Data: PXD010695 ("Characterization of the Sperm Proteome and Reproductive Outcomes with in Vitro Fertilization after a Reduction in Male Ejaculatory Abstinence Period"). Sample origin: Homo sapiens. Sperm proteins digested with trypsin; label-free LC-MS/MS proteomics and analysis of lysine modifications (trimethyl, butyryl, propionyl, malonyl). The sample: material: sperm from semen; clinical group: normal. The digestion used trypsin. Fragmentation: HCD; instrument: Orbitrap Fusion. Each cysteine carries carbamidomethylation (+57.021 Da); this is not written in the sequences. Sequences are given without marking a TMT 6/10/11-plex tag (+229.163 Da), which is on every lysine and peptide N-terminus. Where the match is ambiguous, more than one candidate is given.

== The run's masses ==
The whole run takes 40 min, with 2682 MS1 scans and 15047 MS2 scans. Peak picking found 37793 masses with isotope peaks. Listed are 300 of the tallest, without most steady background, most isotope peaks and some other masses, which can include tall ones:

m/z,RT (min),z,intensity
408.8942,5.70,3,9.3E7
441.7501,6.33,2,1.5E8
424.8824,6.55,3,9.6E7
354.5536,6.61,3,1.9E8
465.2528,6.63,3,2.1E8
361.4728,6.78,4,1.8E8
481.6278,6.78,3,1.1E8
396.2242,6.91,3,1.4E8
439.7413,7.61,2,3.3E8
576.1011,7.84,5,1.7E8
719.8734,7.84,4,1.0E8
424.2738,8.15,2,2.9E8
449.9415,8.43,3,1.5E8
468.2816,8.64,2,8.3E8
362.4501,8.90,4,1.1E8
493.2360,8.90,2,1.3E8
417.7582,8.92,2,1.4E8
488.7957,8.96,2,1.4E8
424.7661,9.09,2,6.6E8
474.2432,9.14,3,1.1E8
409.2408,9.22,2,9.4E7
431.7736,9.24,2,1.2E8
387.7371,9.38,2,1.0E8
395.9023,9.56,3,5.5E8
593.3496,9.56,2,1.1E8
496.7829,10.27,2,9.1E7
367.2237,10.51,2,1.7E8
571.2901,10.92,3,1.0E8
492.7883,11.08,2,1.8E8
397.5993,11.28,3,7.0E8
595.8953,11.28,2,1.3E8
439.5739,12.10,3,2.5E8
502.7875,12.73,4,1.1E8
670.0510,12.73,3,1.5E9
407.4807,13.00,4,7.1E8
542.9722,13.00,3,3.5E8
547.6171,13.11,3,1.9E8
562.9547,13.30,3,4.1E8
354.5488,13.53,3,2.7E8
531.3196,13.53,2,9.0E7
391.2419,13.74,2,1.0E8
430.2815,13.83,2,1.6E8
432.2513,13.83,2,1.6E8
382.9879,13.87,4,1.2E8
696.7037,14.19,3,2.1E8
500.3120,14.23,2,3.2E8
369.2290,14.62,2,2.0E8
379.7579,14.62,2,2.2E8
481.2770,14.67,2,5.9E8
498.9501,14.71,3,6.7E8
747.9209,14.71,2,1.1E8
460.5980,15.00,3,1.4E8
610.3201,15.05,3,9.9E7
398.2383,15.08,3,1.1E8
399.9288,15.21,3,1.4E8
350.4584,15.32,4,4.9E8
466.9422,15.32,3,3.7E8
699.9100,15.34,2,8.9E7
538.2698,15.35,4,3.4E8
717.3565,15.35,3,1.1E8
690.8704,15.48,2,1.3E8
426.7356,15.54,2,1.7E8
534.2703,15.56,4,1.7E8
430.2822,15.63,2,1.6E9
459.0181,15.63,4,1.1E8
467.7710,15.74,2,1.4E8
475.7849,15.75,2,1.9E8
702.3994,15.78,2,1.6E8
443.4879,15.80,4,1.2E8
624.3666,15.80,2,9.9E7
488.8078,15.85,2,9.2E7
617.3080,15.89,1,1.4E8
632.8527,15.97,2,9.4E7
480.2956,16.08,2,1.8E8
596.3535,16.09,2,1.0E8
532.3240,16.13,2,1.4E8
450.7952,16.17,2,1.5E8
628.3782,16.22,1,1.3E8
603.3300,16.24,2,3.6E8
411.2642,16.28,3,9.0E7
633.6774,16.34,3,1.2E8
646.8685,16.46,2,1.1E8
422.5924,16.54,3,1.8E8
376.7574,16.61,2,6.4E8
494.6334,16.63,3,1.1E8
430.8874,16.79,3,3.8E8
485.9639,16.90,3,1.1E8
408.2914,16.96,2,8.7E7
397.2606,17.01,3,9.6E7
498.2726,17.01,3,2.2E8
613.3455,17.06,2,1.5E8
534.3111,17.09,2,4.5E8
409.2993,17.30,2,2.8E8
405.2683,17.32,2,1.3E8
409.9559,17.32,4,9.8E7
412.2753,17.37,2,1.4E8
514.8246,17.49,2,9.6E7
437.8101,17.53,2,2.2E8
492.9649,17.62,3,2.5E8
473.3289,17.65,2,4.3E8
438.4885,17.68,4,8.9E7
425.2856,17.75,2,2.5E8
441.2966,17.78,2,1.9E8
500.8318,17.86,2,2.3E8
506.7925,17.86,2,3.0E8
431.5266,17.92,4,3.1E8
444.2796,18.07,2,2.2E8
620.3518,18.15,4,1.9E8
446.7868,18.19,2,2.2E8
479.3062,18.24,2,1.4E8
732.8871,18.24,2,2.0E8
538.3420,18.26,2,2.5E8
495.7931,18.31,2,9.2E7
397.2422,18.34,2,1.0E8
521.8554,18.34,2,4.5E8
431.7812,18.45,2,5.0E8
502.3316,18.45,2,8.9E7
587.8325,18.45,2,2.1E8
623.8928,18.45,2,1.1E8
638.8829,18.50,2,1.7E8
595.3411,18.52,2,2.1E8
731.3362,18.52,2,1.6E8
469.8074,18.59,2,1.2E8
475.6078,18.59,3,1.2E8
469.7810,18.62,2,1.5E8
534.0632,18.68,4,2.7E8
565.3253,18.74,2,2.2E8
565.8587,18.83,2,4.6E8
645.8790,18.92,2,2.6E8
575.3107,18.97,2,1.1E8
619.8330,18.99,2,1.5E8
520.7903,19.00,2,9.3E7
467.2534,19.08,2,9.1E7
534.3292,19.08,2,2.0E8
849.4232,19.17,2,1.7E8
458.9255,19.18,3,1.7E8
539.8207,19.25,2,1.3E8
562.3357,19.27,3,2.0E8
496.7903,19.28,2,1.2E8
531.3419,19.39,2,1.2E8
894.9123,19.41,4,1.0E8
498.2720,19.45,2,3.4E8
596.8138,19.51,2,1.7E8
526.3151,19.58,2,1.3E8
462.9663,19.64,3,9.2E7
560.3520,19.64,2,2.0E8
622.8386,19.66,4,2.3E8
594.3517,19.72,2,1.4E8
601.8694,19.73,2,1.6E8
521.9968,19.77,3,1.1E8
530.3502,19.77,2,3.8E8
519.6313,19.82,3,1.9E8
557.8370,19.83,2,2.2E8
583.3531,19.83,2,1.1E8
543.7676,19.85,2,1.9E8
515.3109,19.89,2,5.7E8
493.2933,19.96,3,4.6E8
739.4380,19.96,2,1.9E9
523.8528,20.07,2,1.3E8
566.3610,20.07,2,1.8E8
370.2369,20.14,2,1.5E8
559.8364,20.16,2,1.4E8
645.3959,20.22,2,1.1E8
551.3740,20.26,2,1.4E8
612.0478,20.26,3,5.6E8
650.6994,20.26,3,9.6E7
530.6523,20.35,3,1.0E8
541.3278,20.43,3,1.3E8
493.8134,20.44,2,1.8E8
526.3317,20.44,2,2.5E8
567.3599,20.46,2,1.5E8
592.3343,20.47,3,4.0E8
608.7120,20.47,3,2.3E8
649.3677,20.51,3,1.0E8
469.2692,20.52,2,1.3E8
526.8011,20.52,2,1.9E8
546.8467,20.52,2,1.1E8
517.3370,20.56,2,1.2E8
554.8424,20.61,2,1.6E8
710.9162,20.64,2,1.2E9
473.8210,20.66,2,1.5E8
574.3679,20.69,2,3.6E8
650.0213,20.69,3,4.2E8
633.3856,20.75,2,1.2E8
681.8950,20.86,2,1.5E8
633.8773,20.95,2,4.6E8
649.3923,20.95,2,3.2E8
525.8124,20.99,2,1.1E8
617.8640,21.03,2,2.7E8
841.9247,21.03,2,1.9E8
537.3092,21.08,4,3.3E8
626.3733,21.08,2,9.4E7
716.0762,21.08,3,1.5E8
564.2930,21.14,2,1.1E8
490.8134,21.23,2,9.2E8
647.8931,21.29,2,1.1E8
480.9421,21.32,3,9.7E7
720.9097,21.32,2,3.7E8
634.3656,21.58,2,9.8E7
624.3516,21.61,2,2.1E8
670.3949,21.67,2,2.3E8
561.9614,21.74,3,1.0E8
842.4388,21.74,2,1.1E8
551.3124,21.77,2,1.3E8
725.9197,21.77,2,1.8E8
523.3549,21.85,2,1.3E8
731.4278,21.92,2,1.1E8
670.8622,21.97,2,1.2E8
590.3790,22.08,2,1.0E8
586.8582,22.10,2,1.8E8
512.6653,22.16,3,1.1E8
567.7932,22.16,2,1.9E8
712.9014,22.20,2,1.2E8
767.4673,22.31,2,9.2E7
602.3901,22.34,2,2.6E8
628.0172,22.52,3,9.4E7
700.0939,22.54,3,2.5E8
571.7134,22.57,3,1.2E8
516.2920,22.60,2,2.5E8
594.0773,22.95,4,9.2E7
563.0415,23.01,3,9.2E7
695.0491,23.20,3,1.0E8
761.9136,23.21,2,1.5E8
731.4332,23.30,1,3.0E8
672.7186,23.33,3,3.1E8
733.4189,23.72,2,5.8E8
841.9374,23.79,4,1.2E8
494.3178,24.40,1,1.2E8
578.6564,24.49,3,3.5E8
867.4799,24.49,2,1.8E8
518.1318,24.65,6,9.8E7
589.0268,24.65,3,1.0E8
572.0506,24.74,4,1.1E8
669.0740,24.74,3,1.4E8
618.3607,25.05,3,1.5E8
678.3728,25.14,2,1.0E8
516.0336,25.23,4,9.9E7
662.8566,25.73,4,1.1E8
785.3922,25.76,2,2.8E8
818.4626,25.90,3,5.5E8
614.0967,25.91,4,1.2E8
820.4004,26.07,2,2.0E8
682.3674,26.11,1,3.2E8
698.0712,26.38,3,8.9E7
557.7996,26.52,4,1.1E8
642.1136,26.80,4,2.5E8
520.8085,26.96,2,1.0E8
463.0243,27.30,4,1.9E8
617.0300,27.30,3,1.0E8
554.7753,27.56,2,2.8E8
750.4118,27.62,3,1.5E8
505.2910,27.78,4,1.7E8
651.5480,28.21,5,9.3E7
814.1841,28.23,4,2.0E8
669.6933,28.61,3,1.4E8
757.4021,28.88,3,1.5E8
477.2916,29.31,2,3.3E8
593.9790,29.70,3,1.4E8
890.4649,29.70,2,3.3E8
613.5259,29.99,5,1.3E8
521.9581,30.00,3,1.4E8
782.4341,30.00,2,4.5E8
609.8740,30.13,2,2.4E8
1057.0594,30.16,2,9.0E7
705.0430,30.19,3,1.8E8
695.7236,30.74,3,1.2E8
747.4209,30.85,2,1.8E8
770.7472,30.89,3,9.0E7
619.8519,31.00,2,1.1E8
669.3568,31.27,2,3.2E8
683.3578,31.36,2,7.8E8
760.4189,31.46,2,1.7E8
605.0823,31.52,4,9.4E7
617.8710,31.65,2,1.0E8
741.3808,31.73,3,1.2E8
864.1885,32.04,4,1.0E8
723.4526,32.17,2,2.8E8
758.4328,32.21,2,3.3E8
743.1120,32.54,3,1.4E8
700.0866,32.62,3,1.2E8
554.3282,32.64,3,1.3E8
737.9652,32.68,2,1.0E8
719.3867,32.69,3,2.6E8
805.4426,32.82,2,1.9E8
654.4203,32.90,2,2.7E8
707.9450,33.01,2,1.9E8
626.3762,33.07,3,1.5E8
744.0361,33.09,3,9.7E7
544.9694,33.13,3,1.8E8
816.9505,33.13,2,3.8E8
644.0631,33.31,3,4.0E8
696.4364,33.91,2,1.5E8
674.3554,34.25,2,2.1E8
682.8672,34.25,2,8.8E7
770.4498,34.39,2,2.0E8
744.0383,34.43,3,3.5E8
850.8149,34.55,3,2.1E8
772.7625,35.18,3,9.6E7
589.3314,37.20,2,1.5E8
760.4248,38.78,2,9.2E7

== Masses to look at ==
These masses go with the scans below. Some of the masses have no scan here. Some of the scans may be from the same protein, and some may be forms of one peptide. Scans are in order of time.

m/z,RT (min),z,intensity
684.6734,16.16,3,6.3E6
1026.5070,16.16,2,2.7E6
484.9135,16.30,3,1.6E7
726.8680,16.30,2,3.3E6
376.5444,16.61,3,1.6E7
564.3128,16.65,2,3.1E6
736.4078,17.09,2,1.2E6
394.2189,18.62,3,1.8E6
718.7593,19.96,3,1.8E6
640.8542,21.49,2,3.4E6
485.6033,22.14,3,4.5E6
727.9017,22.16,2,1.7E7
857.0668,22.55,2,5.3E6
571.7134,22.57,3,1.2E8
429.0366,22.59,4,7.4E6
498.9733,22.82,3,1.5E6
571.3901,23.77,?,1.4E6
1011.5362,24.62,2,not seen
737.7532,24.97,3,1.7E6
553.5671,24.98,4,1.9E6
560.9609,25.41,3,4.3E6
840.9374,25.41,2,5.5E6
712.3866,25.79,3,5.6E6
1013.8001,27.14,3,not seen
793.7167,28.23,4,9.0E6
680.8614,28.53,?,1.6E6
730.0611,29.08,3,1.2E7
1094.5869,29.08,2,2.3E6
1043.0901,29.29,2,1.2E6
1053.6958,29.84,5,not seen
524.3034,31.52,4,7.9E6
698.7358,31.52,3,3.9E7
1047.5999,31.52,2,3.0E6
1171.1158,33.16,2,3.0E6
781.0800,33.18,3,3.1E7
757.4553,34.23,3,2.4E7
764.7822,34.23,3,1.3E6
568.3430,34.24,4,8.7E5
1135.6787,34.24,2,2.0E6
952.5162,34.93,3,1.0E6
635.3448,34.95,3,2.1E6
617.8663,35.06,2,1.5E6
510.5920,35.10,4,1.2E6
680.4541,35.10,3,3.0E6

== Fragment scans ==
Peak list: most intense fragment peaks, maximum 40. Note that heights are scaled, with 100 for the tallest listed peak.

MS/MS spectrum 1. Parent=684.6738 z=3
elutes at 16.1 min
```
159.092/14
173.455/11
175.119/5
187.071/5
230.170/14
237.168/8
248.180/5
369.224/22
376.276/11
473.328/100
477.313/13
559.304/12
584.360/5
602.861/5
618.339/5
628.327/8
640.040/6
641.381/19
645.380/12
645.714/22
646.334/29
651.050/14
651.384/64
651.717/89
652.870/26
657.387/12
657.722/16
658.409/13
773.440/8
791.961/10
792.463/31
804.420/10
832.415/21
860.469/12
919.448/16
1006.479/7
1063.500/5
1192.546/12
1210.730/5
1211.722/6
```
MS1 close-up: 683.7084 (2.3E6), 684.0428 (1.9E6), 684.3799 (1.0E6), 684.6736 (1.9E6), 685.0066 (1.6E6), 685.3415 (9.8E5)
Putative peptide: GGSQSWSSGESDGQPK (prob. 0.99)
Peak annotations:
ion	m/z
imm. W	159.092
int. GE	187.071
intact tag	230.170
y2++	237.168
y1	376.276
y2	473.328
b4	559.304
y3-NH3	584.360
a5	618.339
b5-H2O	628.327
y4-NH3	641.381
b5	646.334
y4	658.409
y5	773.440
a6	804.420
b6	832.415
y6	860.469
b7	919.448
b8	1006.479
b9	1063.500
b10	1192.546

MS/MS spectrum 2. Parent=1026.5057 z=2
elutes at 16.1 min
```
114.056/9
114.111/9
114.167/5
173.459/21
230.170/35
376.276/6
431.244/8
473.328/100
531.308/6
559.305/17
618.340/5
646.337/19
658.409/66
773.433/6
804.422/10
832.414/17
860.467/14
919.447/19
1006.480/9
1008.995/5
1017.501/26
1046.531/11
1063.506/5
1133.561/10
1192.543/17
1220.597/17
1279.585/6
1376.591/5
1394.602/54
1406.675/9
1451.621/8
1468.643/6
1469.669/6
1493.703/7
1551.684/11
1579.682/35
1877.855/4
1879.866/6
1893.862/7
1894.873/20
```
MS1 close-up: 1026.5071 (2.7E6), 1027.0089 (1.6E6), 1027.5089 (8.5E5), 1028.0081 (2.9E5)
The same neutral mass as scan 1, in a different charge state and at about the same time. The peaks in common include scan 1's b8, b9, b10, y1, y2, y4, y5 and y6.
Putative peptide: GGSQSWSSGESDGQPK (prob. 0.99)
Peak annotations:
ion	m/z
intact tag	230.170
y1	376.276
b3	431.244
y2	473.328
a4	531.308
b4	559.305
a5	618.340
b5	646.337
y4	658.409
y5	773.433
a6	804.422
b6	832.414
y6	860.467
b7	919.447
b8	1006.480
p-H2O++	1017.501
y8	1046.531
b9	1063.506
y9	1133.561
b10	1192.543
y10	1220.597
b11	1279.585
b12-H2O	1376.591
b12	1394.602
y11	1406.675
b13	1451.621
y12	1493.703
a14	1551.684
b14	1579.682

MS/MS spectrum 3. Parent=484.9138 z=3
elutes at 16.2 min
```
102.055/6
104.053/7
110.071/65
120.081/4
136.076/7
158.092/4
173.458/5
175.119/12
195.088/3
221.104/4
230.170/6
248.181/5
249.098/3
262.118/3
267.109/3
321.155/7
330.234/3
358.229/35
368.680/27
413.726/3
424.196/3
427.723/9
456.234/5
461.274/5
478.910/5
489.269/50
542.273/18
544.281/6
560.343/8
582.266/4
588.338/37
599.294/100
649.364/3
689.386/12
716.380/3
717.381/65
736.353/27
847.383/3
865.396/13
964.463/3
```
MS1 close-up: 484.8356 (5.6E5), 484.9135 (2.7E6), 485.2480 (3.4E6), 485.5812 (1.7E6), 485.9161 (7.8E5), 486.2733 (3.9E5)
Putative peptide: QMVEHGGFYR (prob. 0.99)
Peak annotations:
ion	m/z
imm. E	102.055
imm. M	104.053
imm. H	110.071
imm. F	120.081
imm. Y	136.076
y1-NH3	158.092
y1	175.119
int. HG	195.088
intact tag	230.170
int. EH-H2O	249.098
int. GGF	262.118
int. EH	267.109
y2-NH3	321.155
a1	330.234
b1	358.229
y6++	368.680
y7-H2O++	424.196
b5++	427.723
b6++	456.234
a2	461.274
p-H2O+++	478.910
b2	489.269
y4	542.273
a3	560.343
y5-NH3	582.266
b3	588.338
y5	599.294
a4	689.386
b4	717.381
y6	736.353
y7-H2O	847.383
y7	865.396
y8	964.463

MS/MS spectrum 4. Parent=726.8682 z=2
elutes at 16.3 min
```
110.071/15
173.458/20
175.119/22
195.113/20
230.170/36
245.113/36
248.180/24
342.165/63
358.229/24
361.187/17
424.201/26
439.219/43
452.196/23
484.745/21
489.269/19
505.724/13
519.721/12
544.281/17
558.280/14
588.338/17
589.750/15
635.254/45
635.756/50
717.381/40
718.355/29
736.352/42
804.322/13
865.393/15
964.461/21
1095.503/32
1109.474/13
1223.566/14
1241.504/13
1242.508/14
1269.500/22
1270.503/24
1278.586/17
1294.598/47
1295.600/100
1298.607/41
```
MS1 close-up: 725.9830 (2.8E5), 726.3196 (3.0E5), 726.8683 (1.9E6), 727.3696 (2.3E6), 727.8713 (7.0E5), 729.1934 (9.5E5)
The same neutral mass as scan 3, in a different charge state and at about the same time. Recurring here: scan 3's b1, b2, b3, b4, y1, y6, y7 and y8.
Putative peptide: QMVEHGGFYR (prob. 0.99)
Peak annotations:
ion	m/z
imm. H	110.071
y1	175.119
intact tag	230.170
b1	358.229
b7++	484.745
b2	489.269
b8++	558.280
b3	588.338
b4	717.381
p-NH3++	718.355
y6	736.352
y7	865.393
y8	964.461
y9	1095.503

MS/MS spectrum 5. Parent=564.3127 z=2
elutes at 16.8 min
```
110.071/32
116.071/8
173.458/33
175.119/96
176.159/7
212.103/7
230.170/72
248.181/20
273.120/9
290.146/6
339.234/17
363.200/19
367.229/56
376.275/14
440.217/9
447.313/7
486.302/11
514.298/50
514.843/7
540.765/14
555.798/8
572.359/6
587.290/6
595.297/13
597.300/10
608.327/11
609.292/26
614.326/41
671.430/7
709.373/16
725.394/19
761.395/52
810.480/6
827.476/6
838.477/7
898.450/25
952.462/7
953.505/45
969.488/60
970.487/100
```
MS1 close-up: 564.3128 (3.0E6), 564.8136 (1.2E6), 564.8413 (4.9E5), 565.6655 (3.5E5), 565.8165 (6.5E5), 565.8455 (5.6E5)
Putative peptide: HFPNIDR (prob. 0.95)
Peak annotations:
ion	m/z
imm. H	110.071
y1	175.119
int. PN	212.103
intact tag	230.170
y2-NH3	273.120
y2	290.146
a1	339.234
b4++	363.200
b1	367.229
int. PNID	440.217
a2	486.302
b2	514.298
p-NH3++	555.798
y5-NH3	597.300
y5	614.326
b4	725.394
y6	761.395
a5	810.480
b5	838.477
b6	953.505

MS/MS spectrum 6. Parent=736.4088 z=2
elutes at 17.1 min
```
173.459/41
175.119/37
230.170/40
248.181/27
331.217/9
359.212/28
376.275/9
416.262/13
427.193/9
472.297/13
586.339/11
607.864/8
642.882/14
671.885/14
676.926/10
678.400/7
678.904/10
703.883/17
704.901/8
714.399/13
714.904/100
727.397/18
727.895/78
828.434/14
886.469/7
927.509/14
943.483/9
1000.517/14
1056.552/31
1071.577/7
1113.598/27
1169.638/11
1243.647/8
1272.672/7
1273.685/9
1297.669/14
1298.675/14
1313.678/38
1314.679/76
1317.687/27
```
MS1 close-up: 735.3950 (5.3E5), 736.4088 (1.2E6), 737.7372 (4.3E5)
Putative peptide: EINQNVEIQR (prob. 0.99)
Peak annotations:
ion	m/z
y1	175.119
intact tag	230.170
a1	331.217
b1	359.212
y3	416.262
b2	472.297
b3	586.339
b4	714.399
p-H2O++	727.397
p-NH3++	727.895
b5	828.434
y7	886.469
b6	927.509
y8	1000.517
b7	1056.552
y9	1113.598
b8	1169.638

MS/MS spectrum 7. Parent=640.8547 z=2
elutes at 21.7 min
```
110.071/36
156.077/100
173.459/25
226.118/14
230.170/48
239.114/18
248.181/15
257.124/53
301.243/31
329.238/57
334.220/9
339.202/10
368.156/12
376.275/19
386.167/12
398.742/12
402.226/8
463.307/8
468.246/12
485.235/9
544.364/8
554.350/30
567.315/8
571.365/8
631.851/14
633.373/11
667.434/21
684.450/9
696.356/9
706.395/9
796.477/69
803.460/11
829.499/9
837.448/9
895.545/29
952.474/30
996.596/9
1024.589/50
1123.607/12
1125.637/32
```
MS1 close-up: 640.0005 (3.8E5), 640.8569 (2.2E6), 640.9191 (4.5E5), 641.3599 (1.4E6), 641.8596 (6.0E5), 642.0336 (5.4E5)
Putative peptide: VPQIEVETH (prob. 0.99)
Peak annotations:
ion	m/z
imm. H	110.071
y1	156.077
int. PQ	226.118
intact tag	230.170
y2-H2O	239.114
y2	257.124
a1	301.243
b1	329.238
int. PQI	339.202
y3-H2O	368.156
y3	386.167
int. PQIE	468.246
y4	485.235
b3	554.350
int. PQIEV	567.315
p-H2O++	631.851
b4	667.434
int. PQIEVE	696.356
b5	796.477
b6	895.545
y8	952.474
a7	996.596
b7	1024.589
b8	1125.637

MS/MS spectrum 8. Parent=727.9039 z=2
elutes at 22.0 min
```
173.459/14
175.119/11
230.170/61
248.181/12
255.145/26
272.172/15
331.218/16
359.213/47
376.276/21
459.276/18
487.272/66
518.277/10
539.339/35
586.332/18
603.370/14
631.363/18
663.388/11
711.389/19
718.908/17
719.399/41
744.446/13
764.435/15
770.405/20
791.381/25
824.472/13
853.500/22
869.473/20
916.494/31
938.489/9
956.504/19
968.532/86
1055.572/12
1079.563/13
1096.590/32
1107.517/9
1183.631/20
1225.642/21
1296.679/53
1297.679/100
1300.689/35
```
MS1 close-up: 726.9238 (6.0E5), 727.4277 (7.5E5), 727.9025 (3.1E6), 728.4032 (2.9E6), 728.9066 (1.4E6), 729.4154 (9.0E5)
Putative peptide: EQPWVSVQPR (prob. 0.99)
Peak annotations:
ion	m/z
y1	175.119
intact tag	230.170
y2-NH3	255.145
y2	272.172
a1	331.218
b1	359.213
a2	459.276
b2	487.272
y5	586.332
b4	770.405
b5	869.473
b6-H2O	938.489
b6	956.504
y8	968.532
b7	1055.572
y9-NH3	1079.563
y9	1096.590
b8	1183.631

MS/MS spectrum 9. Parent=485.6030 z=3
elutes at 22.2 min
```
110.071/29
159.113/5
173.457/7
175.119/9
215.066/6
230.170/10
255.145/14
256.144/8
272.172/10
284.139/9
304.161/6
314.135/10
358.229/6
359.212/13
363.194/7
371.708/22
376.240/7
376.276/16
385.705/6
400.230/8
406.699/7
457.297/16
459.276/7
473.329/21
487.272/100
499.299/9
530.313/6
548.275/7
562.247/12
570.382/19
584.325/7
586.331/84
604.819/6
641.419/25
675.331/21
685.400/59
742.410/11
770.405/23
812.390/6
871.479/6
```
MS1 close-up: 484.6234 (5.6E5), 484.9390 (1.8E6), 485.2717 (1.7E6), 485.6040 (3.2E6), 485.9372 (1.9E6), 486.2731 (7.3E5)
The same neutral mass as scan 8, in a different charge state and at about the same time. Shared peaks include scan 8's b1, b2, b4, y1, y2 and y5.
Putative peptide: EQPWVSVQPR (prob. 0.99)
Peak annotations:
ion	m/z
y1	175.119
intact tag	230.170
y2-NH3	255.145
int. PW-CO	256.144
y2	272.172
int. PW	284.139
b1	359.212
y3	400.230
a2	459.276
b2	487.272
y4	499.299
b3	584.325
y5	586.331
y6	685.400
a4	742.410
b4	770.405
y7	871.479

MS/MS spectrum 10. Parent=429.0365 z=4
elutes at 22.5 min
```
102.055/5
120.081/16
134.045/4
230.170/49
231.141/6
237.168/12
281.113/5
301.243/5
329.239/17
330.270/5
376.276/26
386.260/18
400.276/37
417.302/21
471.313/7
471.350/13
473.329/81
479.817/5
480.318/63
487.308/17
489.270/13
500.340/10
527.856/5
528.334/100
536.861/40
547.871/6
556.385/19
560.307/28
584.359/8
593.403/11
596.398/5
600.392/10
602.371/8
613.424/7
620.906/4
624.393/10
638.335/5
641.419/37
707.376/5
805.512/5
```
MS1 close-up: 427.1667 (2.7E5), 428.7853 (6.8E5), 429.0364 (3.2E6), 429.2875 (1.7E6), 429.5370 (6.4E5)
Putative peptide: VAQILKEPK (prob. 0.99)
Peak annotations:
ion	m/z
imm. E	102.055
intact tag	230.170
y2++	237.168
a1	301.243
b1	329.239
y1	376.276
b2	400.276
y4-H2O++	471.313
int. LK	471.350
y2	473.329
y4++	480.318
int. KE	487.308
a3	500.340
y5-H2O++	527.856
b3	528.334
y5++	536.861
b6-NH3++	547.871
b6++	556.385
y3-H2O	584.359
y6++	593.403
int. LKE	600.392
y3	602.371
a4	613.424
b7++	620.906
b4-NH3	624.393
b4	641.419

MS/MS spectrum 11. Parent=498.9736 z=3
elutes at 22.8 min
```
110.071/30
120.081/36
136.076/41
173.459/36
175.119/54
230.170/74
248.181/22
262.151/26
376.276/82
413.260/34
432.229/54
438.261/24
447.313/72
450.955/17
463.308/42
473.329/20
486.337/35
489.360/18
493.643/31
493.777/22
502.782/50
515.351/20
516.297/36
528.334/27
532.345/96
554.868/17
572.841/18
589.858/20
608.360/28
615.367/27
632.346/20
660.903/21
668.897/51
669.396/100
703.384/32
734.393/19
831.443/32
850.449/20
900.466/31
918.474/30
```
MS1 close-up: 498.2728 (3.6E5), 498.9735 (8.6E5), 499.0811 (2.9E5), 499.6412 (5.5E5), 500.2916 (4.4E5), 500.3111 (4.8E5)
Putative peptide: SN(+0.98)SLAFIKR (prob. 0.99)
Peak annotations:
ion	m/z
imm. F	120.081
y1	175.119
intact tag	230.170
b2	432.229
y2-NH3	515.351
y7++	532.345
y8++	589.858
b4	632.346
b8++	660.903
b5	703.384
b6	850.449

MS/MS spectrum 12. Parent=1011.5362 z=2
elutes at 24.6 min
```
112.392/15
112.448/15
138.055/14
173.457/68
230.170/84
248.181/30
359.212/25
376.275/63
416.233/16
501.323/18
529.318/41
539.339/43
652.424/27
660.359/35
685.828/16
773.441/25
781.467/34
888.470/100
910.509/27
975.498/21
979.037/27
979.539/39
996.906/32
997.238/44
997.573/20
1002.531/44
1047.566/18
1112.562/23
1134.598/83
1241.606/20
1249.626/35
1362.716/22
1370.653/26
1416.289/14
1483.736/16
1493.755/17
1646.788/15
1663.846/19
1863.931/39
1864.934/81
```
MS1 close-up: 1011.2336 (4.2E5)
Putative peptide: EGLMLDSHEELYK (prob. 0.99)
Peak annotations:
ion	m/z
intact tag	230.170
b1	359.212
y1	376.275
b2	416.233
a3	501.323
b3	529.318
y2	539.339
y3	652.424
b4	660.359
b10++	685.828
b5	773.441
y4	781.467
b6	888.470
y5	910.509
b7	975.498
p-H2O++	1002.531
y6	1047.566
b8	1112.562
y7	1134.598
b9	1241.606
y8	1249.626
y9	1362.716
b10	1370.653
b11	1483.736
y10	1493.755
b12	1646.788
y12	1663.846

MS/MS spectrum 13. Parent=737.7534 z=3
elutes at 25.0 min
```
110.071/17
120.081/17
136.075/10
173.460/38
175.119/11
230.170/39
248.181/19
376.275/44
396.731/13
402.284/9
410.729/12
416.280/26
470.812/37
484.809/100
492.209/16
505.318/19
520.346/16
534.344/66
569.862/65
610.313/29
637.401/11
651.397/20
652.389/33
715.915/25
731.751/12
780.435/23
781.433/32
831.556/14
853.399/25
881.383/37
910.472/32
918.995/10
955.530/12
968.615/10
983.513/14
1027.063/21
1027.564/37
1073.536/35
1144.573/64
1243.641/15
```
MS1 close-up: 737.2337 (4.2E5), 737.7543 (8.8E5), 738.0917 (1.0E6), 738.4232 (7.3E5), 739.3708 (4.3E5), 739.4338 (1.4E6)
Putative peptide: KLMHVAYEEFEK (prob. 0.99)
Peak annotations:
ion	m/z
imm. H	110.071
imm. F	120.081
imm. Y	136.075
intact tag	230.170
y1	376.275
b3++	416.280
b4++	484.809
y2	505.318
b5++	534.344
b6++	569.862
b7++	651.397
y3	652.389
b8++	715.915
p-H2O+++	731.751
b9++	780.435
y4	781.433
b3	831.556
y5	910.472
b4	968.615
y6	1073.536
y7	1144.573
y8	1243.641

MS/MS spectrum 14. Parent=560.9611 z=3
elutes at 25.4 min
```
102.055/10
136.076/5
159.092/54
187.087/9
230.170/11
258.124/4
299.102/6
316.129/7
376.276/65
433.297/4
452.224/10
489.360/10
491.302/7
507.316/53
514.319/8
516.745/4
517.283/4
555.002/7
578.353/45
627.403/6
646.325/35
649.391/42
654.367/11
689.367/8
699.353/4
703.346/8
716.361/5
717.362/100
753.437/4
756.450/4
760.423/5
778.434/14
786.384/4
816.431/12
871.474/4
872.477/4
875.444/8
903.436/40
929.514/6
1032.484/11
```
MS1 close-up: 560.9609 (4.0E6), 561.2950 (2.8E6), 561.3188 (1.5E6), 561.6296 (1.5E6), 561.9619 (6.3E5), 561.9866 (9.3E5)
Putative peptide: EGTEAWEAAMK (prob. 0.99)
Peak annotations:
ion	m/z
imm. E	102.055
imm. W	159.092
intact tag	230.170
int. AW	258.124
int. WE	316.129
y1	376.276
y2	507.316
b3	517.283
y3	578.353
b4	646.325
y4	649.391
a5	689.367
b5-H2O	699.353
b5	717.362
y5-H2O	760.423
y5	778.434
a6	875.444
b6	903.436
b7	1032.484

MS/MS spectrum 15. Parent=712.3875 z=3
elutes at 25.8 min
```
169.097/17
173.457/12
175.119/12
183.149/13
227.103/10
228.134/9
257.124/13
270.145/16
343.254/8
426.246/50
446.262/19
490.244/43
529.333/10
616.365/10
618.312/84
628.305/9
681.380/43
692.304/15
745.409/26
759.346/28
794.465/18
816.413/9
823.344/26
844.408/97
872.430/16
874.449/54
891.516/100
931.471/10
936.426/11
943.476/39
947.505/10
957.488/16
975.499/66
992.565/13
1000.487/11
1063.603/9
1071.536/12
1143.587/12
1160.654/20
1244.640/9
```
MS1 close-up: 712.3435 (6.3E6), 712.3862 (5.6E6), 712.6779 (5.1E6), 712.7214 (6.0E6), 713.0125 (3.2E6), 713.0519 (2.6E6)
Putative peptide: LWSEETPATPIGQAIHR (prob. 0.99)
Peak annotations:
ion	m/z
int. PA	169.097
y1	175.119
int. GQA	257.124
int. TPA	270.145
b1	343.254
y8++	446.262
b2	529.333
b3	616.365
y6	681.380
b4	745.409
y7	794.465
b5	874.449
y8	891.516
a6	947.505
b6-H2O	957.488
b6	975.499
y9	992.565
y10	1063.603
b8	1143.587
y11	1160.654
b9	1244.640

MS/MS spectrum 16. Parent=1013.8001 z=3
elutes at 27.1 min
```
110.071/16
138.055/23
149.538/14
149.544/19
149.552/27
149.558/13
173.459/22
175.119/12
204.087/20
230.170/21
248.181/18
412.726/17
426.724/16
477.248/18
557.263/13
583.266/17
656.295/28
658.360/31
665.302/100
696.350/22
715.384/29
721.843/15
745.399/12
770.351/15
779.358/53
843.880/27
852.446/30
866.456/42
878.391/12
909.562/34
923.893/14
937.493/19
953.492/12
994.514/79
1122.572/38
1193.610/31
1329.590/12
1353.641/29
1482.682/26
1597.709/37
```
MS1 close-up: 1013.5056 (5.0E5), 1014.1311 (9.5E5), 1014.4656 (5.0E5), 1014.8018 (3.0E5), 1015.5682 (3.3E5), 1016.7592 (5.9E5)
Putative peptide: LAEDGHTCTDIDECAQGAGILCTFR (prob. 0.99)
Peak annotations:
ion	m/z
imm. H	110.071
y1	175.119
intact tag	230.170
b6++	426.724
b7++	477.248
b8++	557.263
y4	583.266
b10-H2O++	656.295
b4	658.360
b10++	665.302
y5	696.350
b5	715.384
b11++	721.843
b12-H2O++	770.351
b12++	779.358
b13++	843.880
b6	852.446
y7	866.456
b14++	923.893
y8	937.493
b7	953.492
y9	994.514
y10	1122.572
y11	1193.610
b10	1329.590
y12	1353.641
y13	1482.682
y14	1597.709

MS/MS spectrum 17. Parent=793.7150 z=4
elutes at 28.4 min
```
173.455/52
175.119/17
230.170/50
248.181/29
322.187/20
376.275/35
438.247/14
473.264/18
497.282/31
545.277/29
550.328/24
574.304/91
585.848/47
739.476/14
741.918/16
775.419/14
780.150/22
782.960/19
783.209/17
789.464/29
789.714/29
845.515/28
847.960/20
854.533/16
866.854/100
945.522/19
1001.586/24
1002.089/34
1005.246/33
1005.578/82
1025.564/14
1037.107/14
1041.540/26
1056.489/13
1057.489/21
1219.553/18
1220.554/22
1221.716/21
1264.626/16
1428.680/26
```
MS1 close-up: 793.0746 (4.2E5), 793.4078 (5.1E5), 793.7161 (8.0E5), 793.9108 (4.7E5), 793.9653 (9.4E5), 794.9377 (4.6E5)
Putative peptide: TQDPAKAPNTPDILEIEFKK (prob. 0.90)
Peak annotations:
ion	m/z
intact tag	230.170
y1	376.275
b6++	550.328
b3	574.304
b7++	585.848
y8++	739.476
b10++	741.918
p-NH3++++	789.464
p-NH3++++ M+1	789.714
y10++	845.515
b12++	847.960
y17+++	866.854
y13++	1001.586
y13++ M+1	1002.089
b15++	1025.564
y14++	1037.107

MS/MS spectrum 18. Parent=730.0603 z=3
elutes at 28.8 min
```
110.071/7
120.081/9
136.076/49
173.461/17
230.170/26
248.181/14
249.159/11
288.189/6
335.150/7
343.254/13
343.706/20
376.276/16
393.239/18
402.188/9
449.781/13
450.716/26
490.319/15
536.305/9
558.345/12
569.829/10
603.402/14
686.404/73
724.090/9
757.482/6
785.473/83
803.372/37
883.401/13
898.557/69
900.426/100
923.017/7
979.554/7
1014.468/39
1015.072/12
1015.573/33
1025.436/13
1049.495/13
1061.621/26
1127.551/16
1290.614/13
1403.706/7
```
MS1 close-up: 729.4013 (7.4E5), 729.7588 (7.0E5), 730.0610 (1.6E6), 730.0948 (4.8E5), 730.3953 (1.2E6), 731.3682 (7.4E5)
Putative peptide: ITNQVIYLNPPIEECR (prob. 0.99)
Peak annotations:
ion	m/z
imm. Y	136.076
intact tag	230.170
y2	335.150
b1	343.254
y6++	402.188
y7++	450.716
b3	558.345
b4	686.404
a5	757.482
b5	785.473
y6	803.372
y7-NH3	883.401
b6	898.557
y7	900.426
y8	1014.468
b7	1061.621
y9	1127.551
y10	1290.614
y11	1403.706

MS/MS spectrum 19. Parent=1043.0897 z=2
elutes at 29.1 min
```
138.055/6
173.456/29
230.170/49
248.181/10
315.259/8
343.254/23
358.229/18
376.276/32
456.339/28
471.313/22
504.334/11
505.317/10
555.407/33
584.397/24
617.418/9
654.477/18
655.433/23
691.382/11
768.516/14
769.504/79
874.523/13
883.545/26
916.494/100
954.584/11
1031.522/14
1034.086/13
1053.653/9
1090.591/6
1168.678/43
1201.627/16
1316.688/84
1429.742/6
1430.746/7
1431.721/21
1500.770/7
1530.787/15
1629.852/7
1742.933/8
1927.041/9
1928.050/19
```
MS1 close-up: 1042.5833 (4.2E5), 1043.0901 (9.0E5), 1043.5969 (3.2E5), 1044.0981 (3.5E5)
Putative peptide: LLVVDPETDEQLQK (prob. 0.90)
Peak annotations:
ion	m/z
intact tag	230.170
a1	315.259
b1	343.254
y1	376.276
b2	456.339
y2	504.334
b3	555.407
y3	617.418
b4	654.477
b5	769.504
y5	874.523
p-H2O++	1034.086
y7	1090.591
y8-H2O	1201.627
y9	1316.688
y10	1431.721
y11	1530.787
y12	1629.852
y13	1742.933
Likely also present: QLLALDAVDPQGEEK, charge 2, m/z 1042.59; its peaks: b2 471.313, y2 505.317, b3 584.397, b4 655.433, y4 691.382, b5 768.516, b6 883.545, y6 916.494, b7 954.584, y7 1031.522, b8 1053.653, b9 1168.678, y11 1429.742, y12 1500.770

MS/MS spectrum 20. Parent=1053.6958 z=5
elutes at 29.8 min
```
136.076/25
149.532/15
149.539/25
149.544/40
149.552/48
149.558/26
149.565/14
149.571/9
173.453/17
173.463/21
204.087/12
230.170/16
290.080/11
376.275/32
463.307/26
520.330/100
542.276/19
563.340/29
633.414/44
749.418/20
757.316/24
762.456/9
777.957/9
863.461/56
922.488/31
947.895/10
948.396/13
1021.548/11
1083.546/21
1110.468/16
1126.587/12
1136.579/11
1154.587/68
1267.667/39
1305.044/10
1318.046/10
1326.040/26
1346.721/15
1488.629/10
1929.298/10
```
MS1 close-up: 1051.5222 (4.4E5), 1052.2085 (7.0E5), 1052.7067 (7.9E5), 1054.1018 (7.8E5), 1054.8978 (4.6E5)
Putative peptide: GYIWNYGAIPQTWEDPGHNDKHTGCCGDNDPIDVCEIGSK picked at isotope +1 (prob. 0.40); else GYIWNYGAIPQTWEDPGHNDKHTGCCGDN(+0.98)DPIDVCEIGSK (prob. 0.20); else GYIWNYGAIPQTWEDPGHN(+0.98)DKHTGCCGDNDPIDVCEIGSK (prob. 0.20)
Peak annotations (first sequence):
ion	m/z
imm. Y	136.076
intact tag	230.170
int. CE	290.080
y1	376.275
y2	463.307
y3	520.330
b3	563.340
y4	633.414
b4	749.418
int. PQTWED	757.316
y5	762.456
b5	863.461
y6	922.488
y7	1021.548
b7	1083.546
a8	1126.587
y8	1136.579
b8	1154.587
b9	1267.667
y10	1346.721

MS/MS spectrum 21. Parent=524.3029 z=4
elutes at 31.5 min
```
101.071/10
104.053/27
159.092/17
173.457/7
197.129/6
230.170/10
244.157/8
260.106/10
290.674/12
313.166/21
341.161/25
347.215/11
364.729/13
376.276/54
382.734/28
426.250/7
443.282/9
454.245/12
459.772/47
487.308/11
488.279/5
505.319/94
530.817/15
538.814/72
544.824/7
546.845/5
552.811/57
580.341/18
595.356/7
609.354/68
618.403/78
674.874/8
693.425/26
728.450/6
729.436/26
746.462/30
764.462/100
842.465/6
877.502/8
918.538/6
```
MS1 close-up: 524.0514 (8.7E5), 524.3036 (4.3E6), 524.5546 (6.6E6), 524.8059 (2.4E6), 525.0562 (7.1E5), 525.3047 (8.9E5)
Putative peptide: NVHLAPGWLMQLEK (prob. 0.99)
Peak annotations:
ion	m/z
imm. Q	101.071
imm. M	104.053
imm. W	159.092
intact tag	230.170
y2-H2O++	244.157
int. MQ	260.106
b3++	290.674
int. PGW	341.161
b4++	347.215
y4-H2O++	364.729
y1	376.276
b5++	382.734
b2-NH3	426.250
b2	443.282
int. PGWL	454.245
b7++	459.772
y2-H2O	487.308
y2	505.319
b8++	552.811
b3	580.341
b9++	609.354
y3	618.403
b10++	674.874
b4	693.425
y4-H2O	728.450
y4-NH3	729.436
y4	746.462
b5	764.462
y5	877.502
b7	918.538

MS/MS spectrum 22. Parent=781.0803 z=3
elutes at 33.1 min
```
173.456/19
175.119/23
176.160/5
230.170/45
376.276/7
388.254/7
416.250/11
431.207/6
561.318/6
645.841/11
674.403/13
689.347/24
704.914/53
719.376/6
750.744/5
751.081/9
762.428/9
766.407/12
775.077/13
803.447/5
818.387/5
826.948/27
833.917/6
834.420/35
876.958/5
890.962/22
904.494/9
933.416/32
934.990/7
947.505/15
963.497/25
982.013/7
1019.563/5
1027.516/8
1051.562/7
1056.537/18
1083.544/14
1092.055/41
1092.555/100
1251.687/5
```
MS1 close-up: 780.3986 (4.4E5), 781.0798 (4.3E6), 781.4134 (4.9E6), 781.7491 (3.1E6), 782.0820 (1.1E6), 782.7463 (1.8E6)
Putative peptide: WGTDEDKFTEILCLR (prob. 0.99)
Peak annotations:
ion	m/z
y1	175.119
intact tag	230.170
a1	388.254
b1	416.250
y3-NH3	431.207
y4	561.318
b7++	645.841
y5	674.403
b4	689.347
y9++	704.914
b8++	719.376
y10++	762.428
p-H2O+++	775.077
y6	803.447
b5	818.387
y11++	826.948
b10++	834.420
b11++	890.962
y7	904.494
b6	933.416
y13++	934.990
b12++	947.505
y14++	963.497
b13++	1027.516
y8	1051.562

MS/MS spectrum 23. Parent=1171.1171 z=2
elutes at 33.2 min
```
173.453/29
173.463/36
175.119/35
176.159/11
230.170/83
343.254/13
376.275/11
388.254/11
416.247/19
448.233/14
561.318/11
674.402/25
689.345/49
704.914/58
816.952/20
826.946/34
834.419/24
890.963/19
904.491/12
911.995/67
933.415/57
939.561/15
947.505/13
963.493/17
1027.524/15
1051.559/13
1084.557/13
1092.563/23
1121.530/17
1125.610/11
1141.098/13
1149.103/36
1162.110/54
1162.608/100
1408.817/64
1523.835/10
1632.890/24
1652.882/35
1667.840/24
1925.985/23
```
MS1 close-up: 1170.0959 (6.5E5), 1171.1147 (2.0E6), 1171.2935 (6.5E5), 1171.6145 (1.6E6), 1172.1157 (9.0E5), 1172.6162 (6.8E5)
Same neutral mass as scan 22, in a different charge state and at about the same time. The peaks in common include that scan's y1, y4, y5, y7, y8, y9++, y11++ and y14++.
Putative peptide: WGTDEDKFTEILCLR (prob. 0.99)
Peak annotations:
ion	m/z
y1	175.119
intact tag	230.170
a1	388.254
b1	416.247
y3	448.233
y4	561.318
y5	674.402
b4	689.345
y9++	704.914
y11++	826.946
b10++	834.419
b11++	890.963
y7	904.491
b6	933.415
b12++	947.505
y14++	963.493
b13++	1027.524
y8	1051.559
p-H2O++	1162.110
p-NH3++	1162.608
y9	1408.817
y10	1523.835
y11	1652.882
b10	1667.840
y14	1925.985

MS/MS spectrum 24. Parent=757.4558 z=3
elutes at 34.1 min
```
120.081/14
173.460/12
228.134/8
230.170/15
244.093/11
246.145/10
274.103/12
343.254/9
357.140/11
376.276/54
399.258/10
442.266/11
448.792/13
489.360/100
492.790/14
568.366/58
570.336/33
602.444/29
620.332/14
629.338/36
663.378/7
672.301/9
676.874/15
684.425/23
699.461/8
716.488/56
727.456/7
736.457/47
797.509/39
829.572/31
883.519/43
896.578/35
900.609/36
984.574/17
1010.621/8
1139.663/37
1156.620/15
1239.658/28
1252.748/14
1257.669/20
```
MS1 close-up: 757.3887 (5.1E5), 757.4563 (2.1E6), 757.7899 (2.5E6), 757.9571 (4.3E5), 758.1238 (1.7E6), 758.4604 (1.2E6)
Putative peptide: IGPAPAFTGDTIALNIIK (prob. 0.99)
Peak annotations:
ion	m/z
imm. F	120.081
int. LN	228.134
intact tag	230.170
int. TGD	274.103
b1	343.254
y1	376.276
int. TIAL	399.258
y2	489.360
b4	568.366
y3	602.444
y4-NH3	699.461
y4	716.488
b6	736.457
y5	829.572
b7	883.519
y6	900.609
b8	984.574
b10	1156.620
b11-H2O	1239.658
b11	1257.669

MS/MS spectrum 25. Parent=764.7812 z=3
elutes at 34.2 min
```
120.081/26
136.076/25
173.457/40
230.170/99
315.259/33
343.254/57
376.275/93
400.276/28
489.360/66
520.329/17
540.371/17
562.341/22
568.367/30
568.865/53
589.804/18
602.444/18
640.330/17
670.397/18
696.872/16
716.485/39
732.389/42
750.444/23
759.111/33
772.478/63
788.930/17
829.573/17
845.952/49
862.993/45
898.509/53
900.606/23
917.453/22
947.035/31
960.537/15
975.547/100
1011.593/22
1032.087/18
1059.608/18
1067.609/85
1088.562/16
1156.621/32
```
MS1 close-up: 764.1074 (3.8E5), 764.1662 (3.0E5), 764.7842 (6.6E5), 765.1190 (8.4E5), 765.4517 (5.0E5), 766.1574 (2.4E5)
Putative peptide: unassigned

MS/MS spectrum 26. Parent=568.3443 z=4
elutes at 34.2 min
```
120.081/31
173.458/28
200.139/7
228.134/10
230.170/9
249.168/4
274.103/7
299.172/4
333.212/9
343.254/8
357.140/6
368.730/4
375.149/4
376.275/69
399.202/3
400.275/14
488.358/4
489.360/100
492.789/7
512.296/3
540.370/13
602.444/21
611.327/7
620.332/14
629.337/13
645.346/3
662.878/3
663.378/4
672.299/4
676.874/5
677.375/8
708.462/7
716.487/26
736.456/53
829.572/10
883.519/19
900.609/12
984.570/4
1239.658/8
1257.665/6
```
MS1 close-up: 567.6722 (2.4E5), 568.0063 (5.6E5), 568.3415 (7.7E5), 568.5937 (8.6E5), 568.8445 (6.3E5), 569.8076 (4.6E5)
The same neutral mass as scan 24, in a different charge state and at about the same time. Recurring here: scan 24's b8, b11, y1, y2, y3, y4, y5 and y6.
Putative peptide: IGPAPAFTGDTIALNIIK (prob. 0.99)
Peak annotations:
ion	m/z
imm. F	120.081
int. LN-CO	200.139
int. LN	228.134
intact tag	230.170
int. TGD	274.103
int. ALN	299.172
b1	343.254
int. TGDT	375.149
y1	376.275
b2	400.275
y2	489.360
y3	602.444
a6	708.462
y4	716.487
b6	736.456
y5	829.572
b7	883.519
y6	900.609
b8	984.570
b11-H2O	1239.658
b11	1257.665

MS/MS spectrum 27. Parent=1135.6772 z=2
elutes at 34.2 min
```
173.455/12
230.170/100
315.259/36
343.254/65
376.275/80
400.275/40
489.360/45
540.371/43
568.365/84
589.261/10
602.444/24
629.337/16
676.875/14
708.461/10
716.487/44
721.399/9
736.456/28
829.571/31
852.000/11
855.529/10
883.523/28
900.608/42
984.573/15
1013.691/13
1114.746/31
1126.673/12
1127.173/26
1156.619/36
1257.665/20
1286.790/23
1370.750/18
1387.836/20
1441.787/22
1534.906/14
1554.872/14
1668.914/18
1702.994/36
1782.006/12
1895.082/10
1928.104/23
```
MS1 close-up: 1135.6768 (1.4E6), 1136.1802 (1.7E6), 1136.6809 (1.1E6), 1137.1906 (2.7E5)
The same neutral mass as scan 24, in a different charge state and at about the same time. Shared peaks include scan 24's b10, b11, y1, y2, y3, y4, y5 and y6.
Putative peptide: IGPAPAFTGDTIALNIIK (prob. 0.99)
Peak annotations:
ion	m/z
intact tag	230.170
a1	315.259
b1	343.254
y1	376.275
b2	400.275
y2	489.360
a4	540.371
b4	568.365
int. PAFTGD	589.261
y3	602.444
a6	708.461
y4	716.487
b6	736.456
y5	829.571
y14++	852.000
a7	855.529
b7	883.523
y6	900.608
b8	984.573
y7	1013.691
y8	1114.746
p-H2O++	1126.673
p-NH3++	1127.173
b10	1156.619
b11	1257.665
y10	1286.790
b12	1370.750
y11	1387.836
b13	1441.787
y12	1534.906
b14	1554.872
b15	1668.914
y14	1702.994
b16	1782.006
b17	1895.082
y17	1928.104

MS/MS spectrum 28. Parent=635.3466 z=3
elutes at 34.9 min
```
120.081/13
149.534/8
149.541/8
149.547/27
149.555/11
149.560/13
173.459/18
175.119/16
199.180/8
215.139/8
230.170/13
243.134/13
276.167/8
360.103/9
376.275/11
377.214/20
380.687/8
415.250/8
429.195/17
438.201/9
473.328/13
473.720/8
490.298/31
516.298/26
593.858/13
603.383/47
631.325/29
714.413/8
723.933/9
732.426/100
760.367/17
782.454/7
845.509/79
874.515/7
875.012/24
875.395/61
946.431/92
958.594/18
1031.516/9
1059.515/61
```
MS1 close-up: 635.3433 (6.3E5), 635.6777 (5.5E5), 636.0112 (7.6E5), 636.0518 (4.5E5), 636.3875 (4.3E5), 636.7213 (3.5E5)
Putative peptide: GAGTN(+0.98)EDALIEILTTR (prob. 0.99)
Peak annotations:
ion	m/z
y1	175.119
int. LT	215.139
intact tag	230.170
int. IE	243.134
y2	276.167
int. N(+0.98)ED	360.103
y3	377.214
b3	415.250
int. EDAL	429.195
y4	490.298
b4	516.298
y5	603.383
b5	631.325
y6-H2O	714.413
y6	732.426
b6	760.367
y7	845.509
b7	875.395
b8	946.431
y8	958.594
a9	1031.516
b9	1059.515

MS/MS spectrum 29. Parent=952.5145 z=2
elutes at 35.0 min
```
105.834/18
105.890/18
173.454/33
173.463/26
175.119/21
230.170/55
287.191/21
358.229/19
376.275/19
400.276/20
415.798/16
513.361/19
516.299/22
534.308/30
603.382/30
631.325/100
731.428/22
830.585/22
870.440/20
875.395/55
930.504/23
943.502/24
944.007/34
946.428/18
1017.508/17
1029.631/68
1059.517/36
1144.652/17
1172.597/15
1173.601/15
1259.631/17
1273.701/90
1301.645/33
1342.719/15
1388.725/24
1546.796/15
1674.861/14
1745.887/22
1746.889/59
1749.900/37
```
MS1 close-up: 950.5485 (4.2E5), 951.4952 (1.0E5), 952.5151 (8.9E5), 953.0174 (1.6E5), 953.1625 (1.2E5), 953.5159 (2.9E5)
Same neutral mass as scan 28, in a different charge state and at about the same time. The peaks in common include scan 28's b4, b5, b7, b8, b9, y1 and y5.
Putative peptide: GAGTN(+0.98)EDALIEILTTR (prob. 0.99)
Peak annotations:
ion	m/z
y1	175.119
intact tag	230.170
b1	287.191
b2	358.229
b4	516.299
y5	603.382
b5	631.325
b7	875.395
p-H2O++	943.502
p-NH3++	944.007
b8	946.428
y9	1029.631
b9	1059.517
y10	1144.652
b10	1172.597
b10 M+1	1173.601
y11	1273.701
b11	1301.645
y12	1388.725
y14	1546.796

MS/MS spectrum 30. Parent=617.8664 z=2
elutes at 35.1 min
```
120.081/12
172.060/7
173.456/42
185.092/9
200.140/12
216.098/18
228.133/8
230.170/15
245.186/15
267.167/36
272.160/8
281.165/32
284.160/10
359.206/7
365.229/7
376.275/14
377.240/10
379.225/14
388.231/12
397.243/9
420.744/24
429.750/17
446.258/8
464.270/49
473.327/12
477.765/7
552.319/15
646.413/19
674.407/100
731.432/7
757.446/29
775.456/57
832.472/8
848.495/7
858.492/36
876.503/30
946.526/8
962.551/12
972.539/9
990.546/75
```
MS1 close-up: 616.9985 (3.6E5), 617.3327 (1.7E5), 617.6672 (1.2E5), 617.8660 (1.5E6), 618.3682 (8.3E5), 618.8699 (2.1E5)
Putative peptide: FSPLTTNLI (prob. 0.99)
Peak annotations:
ion	m/z
imm. F	120.081
int. SP	185.092
int. NL-CO	200.140
int. TN	216.098
int. NL	228.133
intact tag	230.170
y2	245.186
b1	377.240
b2-H2O	446.258
b2	464.270
a4	646.413
b4	674.407
b5-H2O	757.446
b5	775.456
y8	858.492
b6	876.503
a7	962.551
b7-H2O	972.539
b7	990.546

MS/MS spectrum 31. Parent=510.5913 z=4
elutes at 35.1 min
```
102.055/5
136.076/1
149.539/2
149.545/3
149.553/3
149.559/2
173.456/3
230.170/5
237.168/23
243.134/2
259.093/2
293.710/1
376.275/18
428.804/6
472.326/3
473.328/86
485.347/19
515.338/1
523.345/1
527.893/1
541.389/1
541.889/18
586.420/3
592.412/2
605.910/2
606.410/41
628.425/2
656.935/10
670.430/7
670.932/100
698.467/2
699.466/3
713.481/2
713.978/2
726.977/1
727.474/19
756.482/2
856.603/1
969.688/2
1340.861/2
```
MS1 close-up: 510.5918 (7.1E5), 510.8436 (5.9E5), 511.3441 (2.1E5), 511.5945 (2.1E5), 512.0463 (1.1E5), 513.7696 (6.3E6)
Putative peptide: KGIVLLEELLPK (prob. 0.99)
Peak annotations:
ion	m/z
imm. E	102.055
intact tag	230.170
y2++	237.168
int. LE	243.134
int. EE	259.093
y3++	293.710
y1	376.275
b4++	428.804
y2	473.328
b5++	485.347
b6++	541.889
b7++	606.410
b8++	670.932
b9++	727.474
b4	856.603
b5	969.688
b8	1340.861

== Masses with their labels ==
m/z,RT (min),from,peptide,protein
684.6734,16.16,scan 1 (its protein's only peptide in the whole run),GGSQSWSSGESDGQPK,DNAJA4 (rests on one peptide)
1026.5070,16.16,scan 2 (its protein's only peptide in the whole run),GGSQSWSSGESDGQPK,DNAJA4 (rests on one peptide)
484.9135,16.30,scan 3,QMVEHGGFYR,DYNC1H1
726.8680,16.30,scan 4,QMVEHGGFYR,DYNC1H1
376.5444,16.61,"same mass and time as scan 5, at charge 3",HFPNIDR,DYNC1H1
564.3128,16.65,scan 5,HFPNIDR,DYNC1H1
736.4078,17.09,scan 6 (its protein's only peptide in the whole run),EINQNVEIQR,BICD2 (rests on one peptide)
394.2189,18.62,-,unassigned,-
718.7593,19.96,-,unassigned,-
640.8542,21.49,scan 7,VPQIEVETH,DYNC1H1
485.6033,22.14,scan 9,EQPWVSVQPR,DYNC1H1
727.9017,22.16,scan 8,EQPWVSVQPR,DYNC1H1
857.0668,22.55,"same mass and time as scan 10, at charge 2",VAQILKEPK,ATP5PO
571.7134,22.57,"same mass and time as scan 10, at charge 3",VAQILKEPK,ATP5PO
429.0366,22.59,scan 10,VAQILKEPK,ATP5PO
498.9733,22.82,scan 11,SN(+0.98)SLAFIKR,DYNC1H1
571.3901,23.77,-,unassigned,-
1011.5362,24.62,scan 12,EGLMLDSHEELYK,DYNC1H1
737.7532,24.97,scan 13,KLMHVAYEEFEK,DYNC1H1
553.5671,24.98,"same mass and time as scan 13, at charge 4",KLMHVAYEEFEK,DYNC1H1
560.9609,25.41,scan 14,EGTEAWEAAMK,DYNC1H1
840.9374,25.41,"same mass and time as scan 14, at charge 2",EGTEAWEAAMK,DYNC1H1
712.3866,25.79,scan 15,LWSEETPATPIGQAIHR,DYNC1H1
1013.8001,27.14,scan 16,LAEDGHTCTDIDECAQGAGILCTFR,FBLN2
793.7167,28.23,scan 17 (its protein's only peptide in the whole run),TQDPAKAPNTPDILEIEFKK,ASS1 (rests on one peptide)
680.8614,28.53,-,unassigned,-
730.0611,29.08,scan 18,ITNQVIYLNPPIEECR,DYNC1H1
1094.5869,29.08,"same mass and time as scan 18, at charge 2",ITNQVIYLNPPIEECR,DYNC1H1
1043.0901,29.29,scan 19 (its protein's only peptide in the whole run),LLVVDPETDEQLQK,NHERF1 (rests on one peptide)
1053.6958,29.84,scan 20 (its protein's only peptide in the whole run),GYIWNYGAIPQTWEDPGHNDKHTGCCGDNDPIDVCEIGSK picked at isotope +1 (only a guess),"PPA1, if the peptide is right (rests on one peptide)"
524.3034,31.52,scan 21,NVHLAPGWLMQLEK,DYNC1H1
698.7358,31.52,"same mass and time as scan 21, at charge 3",NVHLAPGWLMQLEK,DYNC1H1
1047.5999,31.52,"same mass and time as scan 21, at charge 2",NVHLAPGWLMQLEK,DYNC1H1
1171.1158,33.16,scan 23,WGTDEDKFTEILCLR,ANXA3
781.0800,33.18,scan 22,WGTDEDKFTEILCLR,ANXA3
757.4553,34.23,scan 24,IGPAPAFTGDTIALNIIK,FBLN2
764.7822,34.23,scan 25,unassigned,-
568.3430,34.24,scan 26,IGPAPAFTGDTIALNIIK,FBLN2
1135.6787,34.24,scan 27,IGPAPAFTGDTIALNIIK,FBLN2
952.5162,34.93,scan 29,GAGTN(+0.98)EDALIEILTTR,ANXA3
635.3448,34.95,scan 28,GAGTN(+0.98)EDALIEILTTR,ANXA3
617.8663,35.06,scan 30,FSPLTTNLI,ATP5PO
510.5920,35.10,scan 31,KGIVLLEELLPK,FIS1
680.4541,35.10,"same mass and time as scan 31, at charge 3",KGIVLLEELLPK,FIS1

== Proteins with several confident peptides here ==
- Scans 3, 4, 5, 7, 8, 9, 11, 12, 13, 14, 15, 18 and 21: 11 peptides of Cytoplasmic dynein 1 heavy chain 1 (DYNC1H1, Q14204). These scans cover residues 113-121, 400-411, 541-551, 964-979, 1348-1357, 2552-2560, 2685-2694, 2857-2863, 3040-3052, 3973-3989 and 4098-4111 of its 4646 residues.
- Scans 10 and 30: 2 peptides of ATP synthase peripheral stalk subunit OSCP, mitochondrial (ATP5PO, P48047). These scans cover residues 65-73 and 101-109 of its 213 residues.
- Scans 16, 24, 26 and 27: 2 peptides of Fibulin-2 (FBLN2, P98095). These scans cover residues 973-997 and 1106-1123 of its 1184 residues.
- Scans 22, 23, 28 and 29: 2 peptides of Annexin A3 (ANXA3, P12429). These scans cover residues 105-120 and 190-204 of its 323 residues.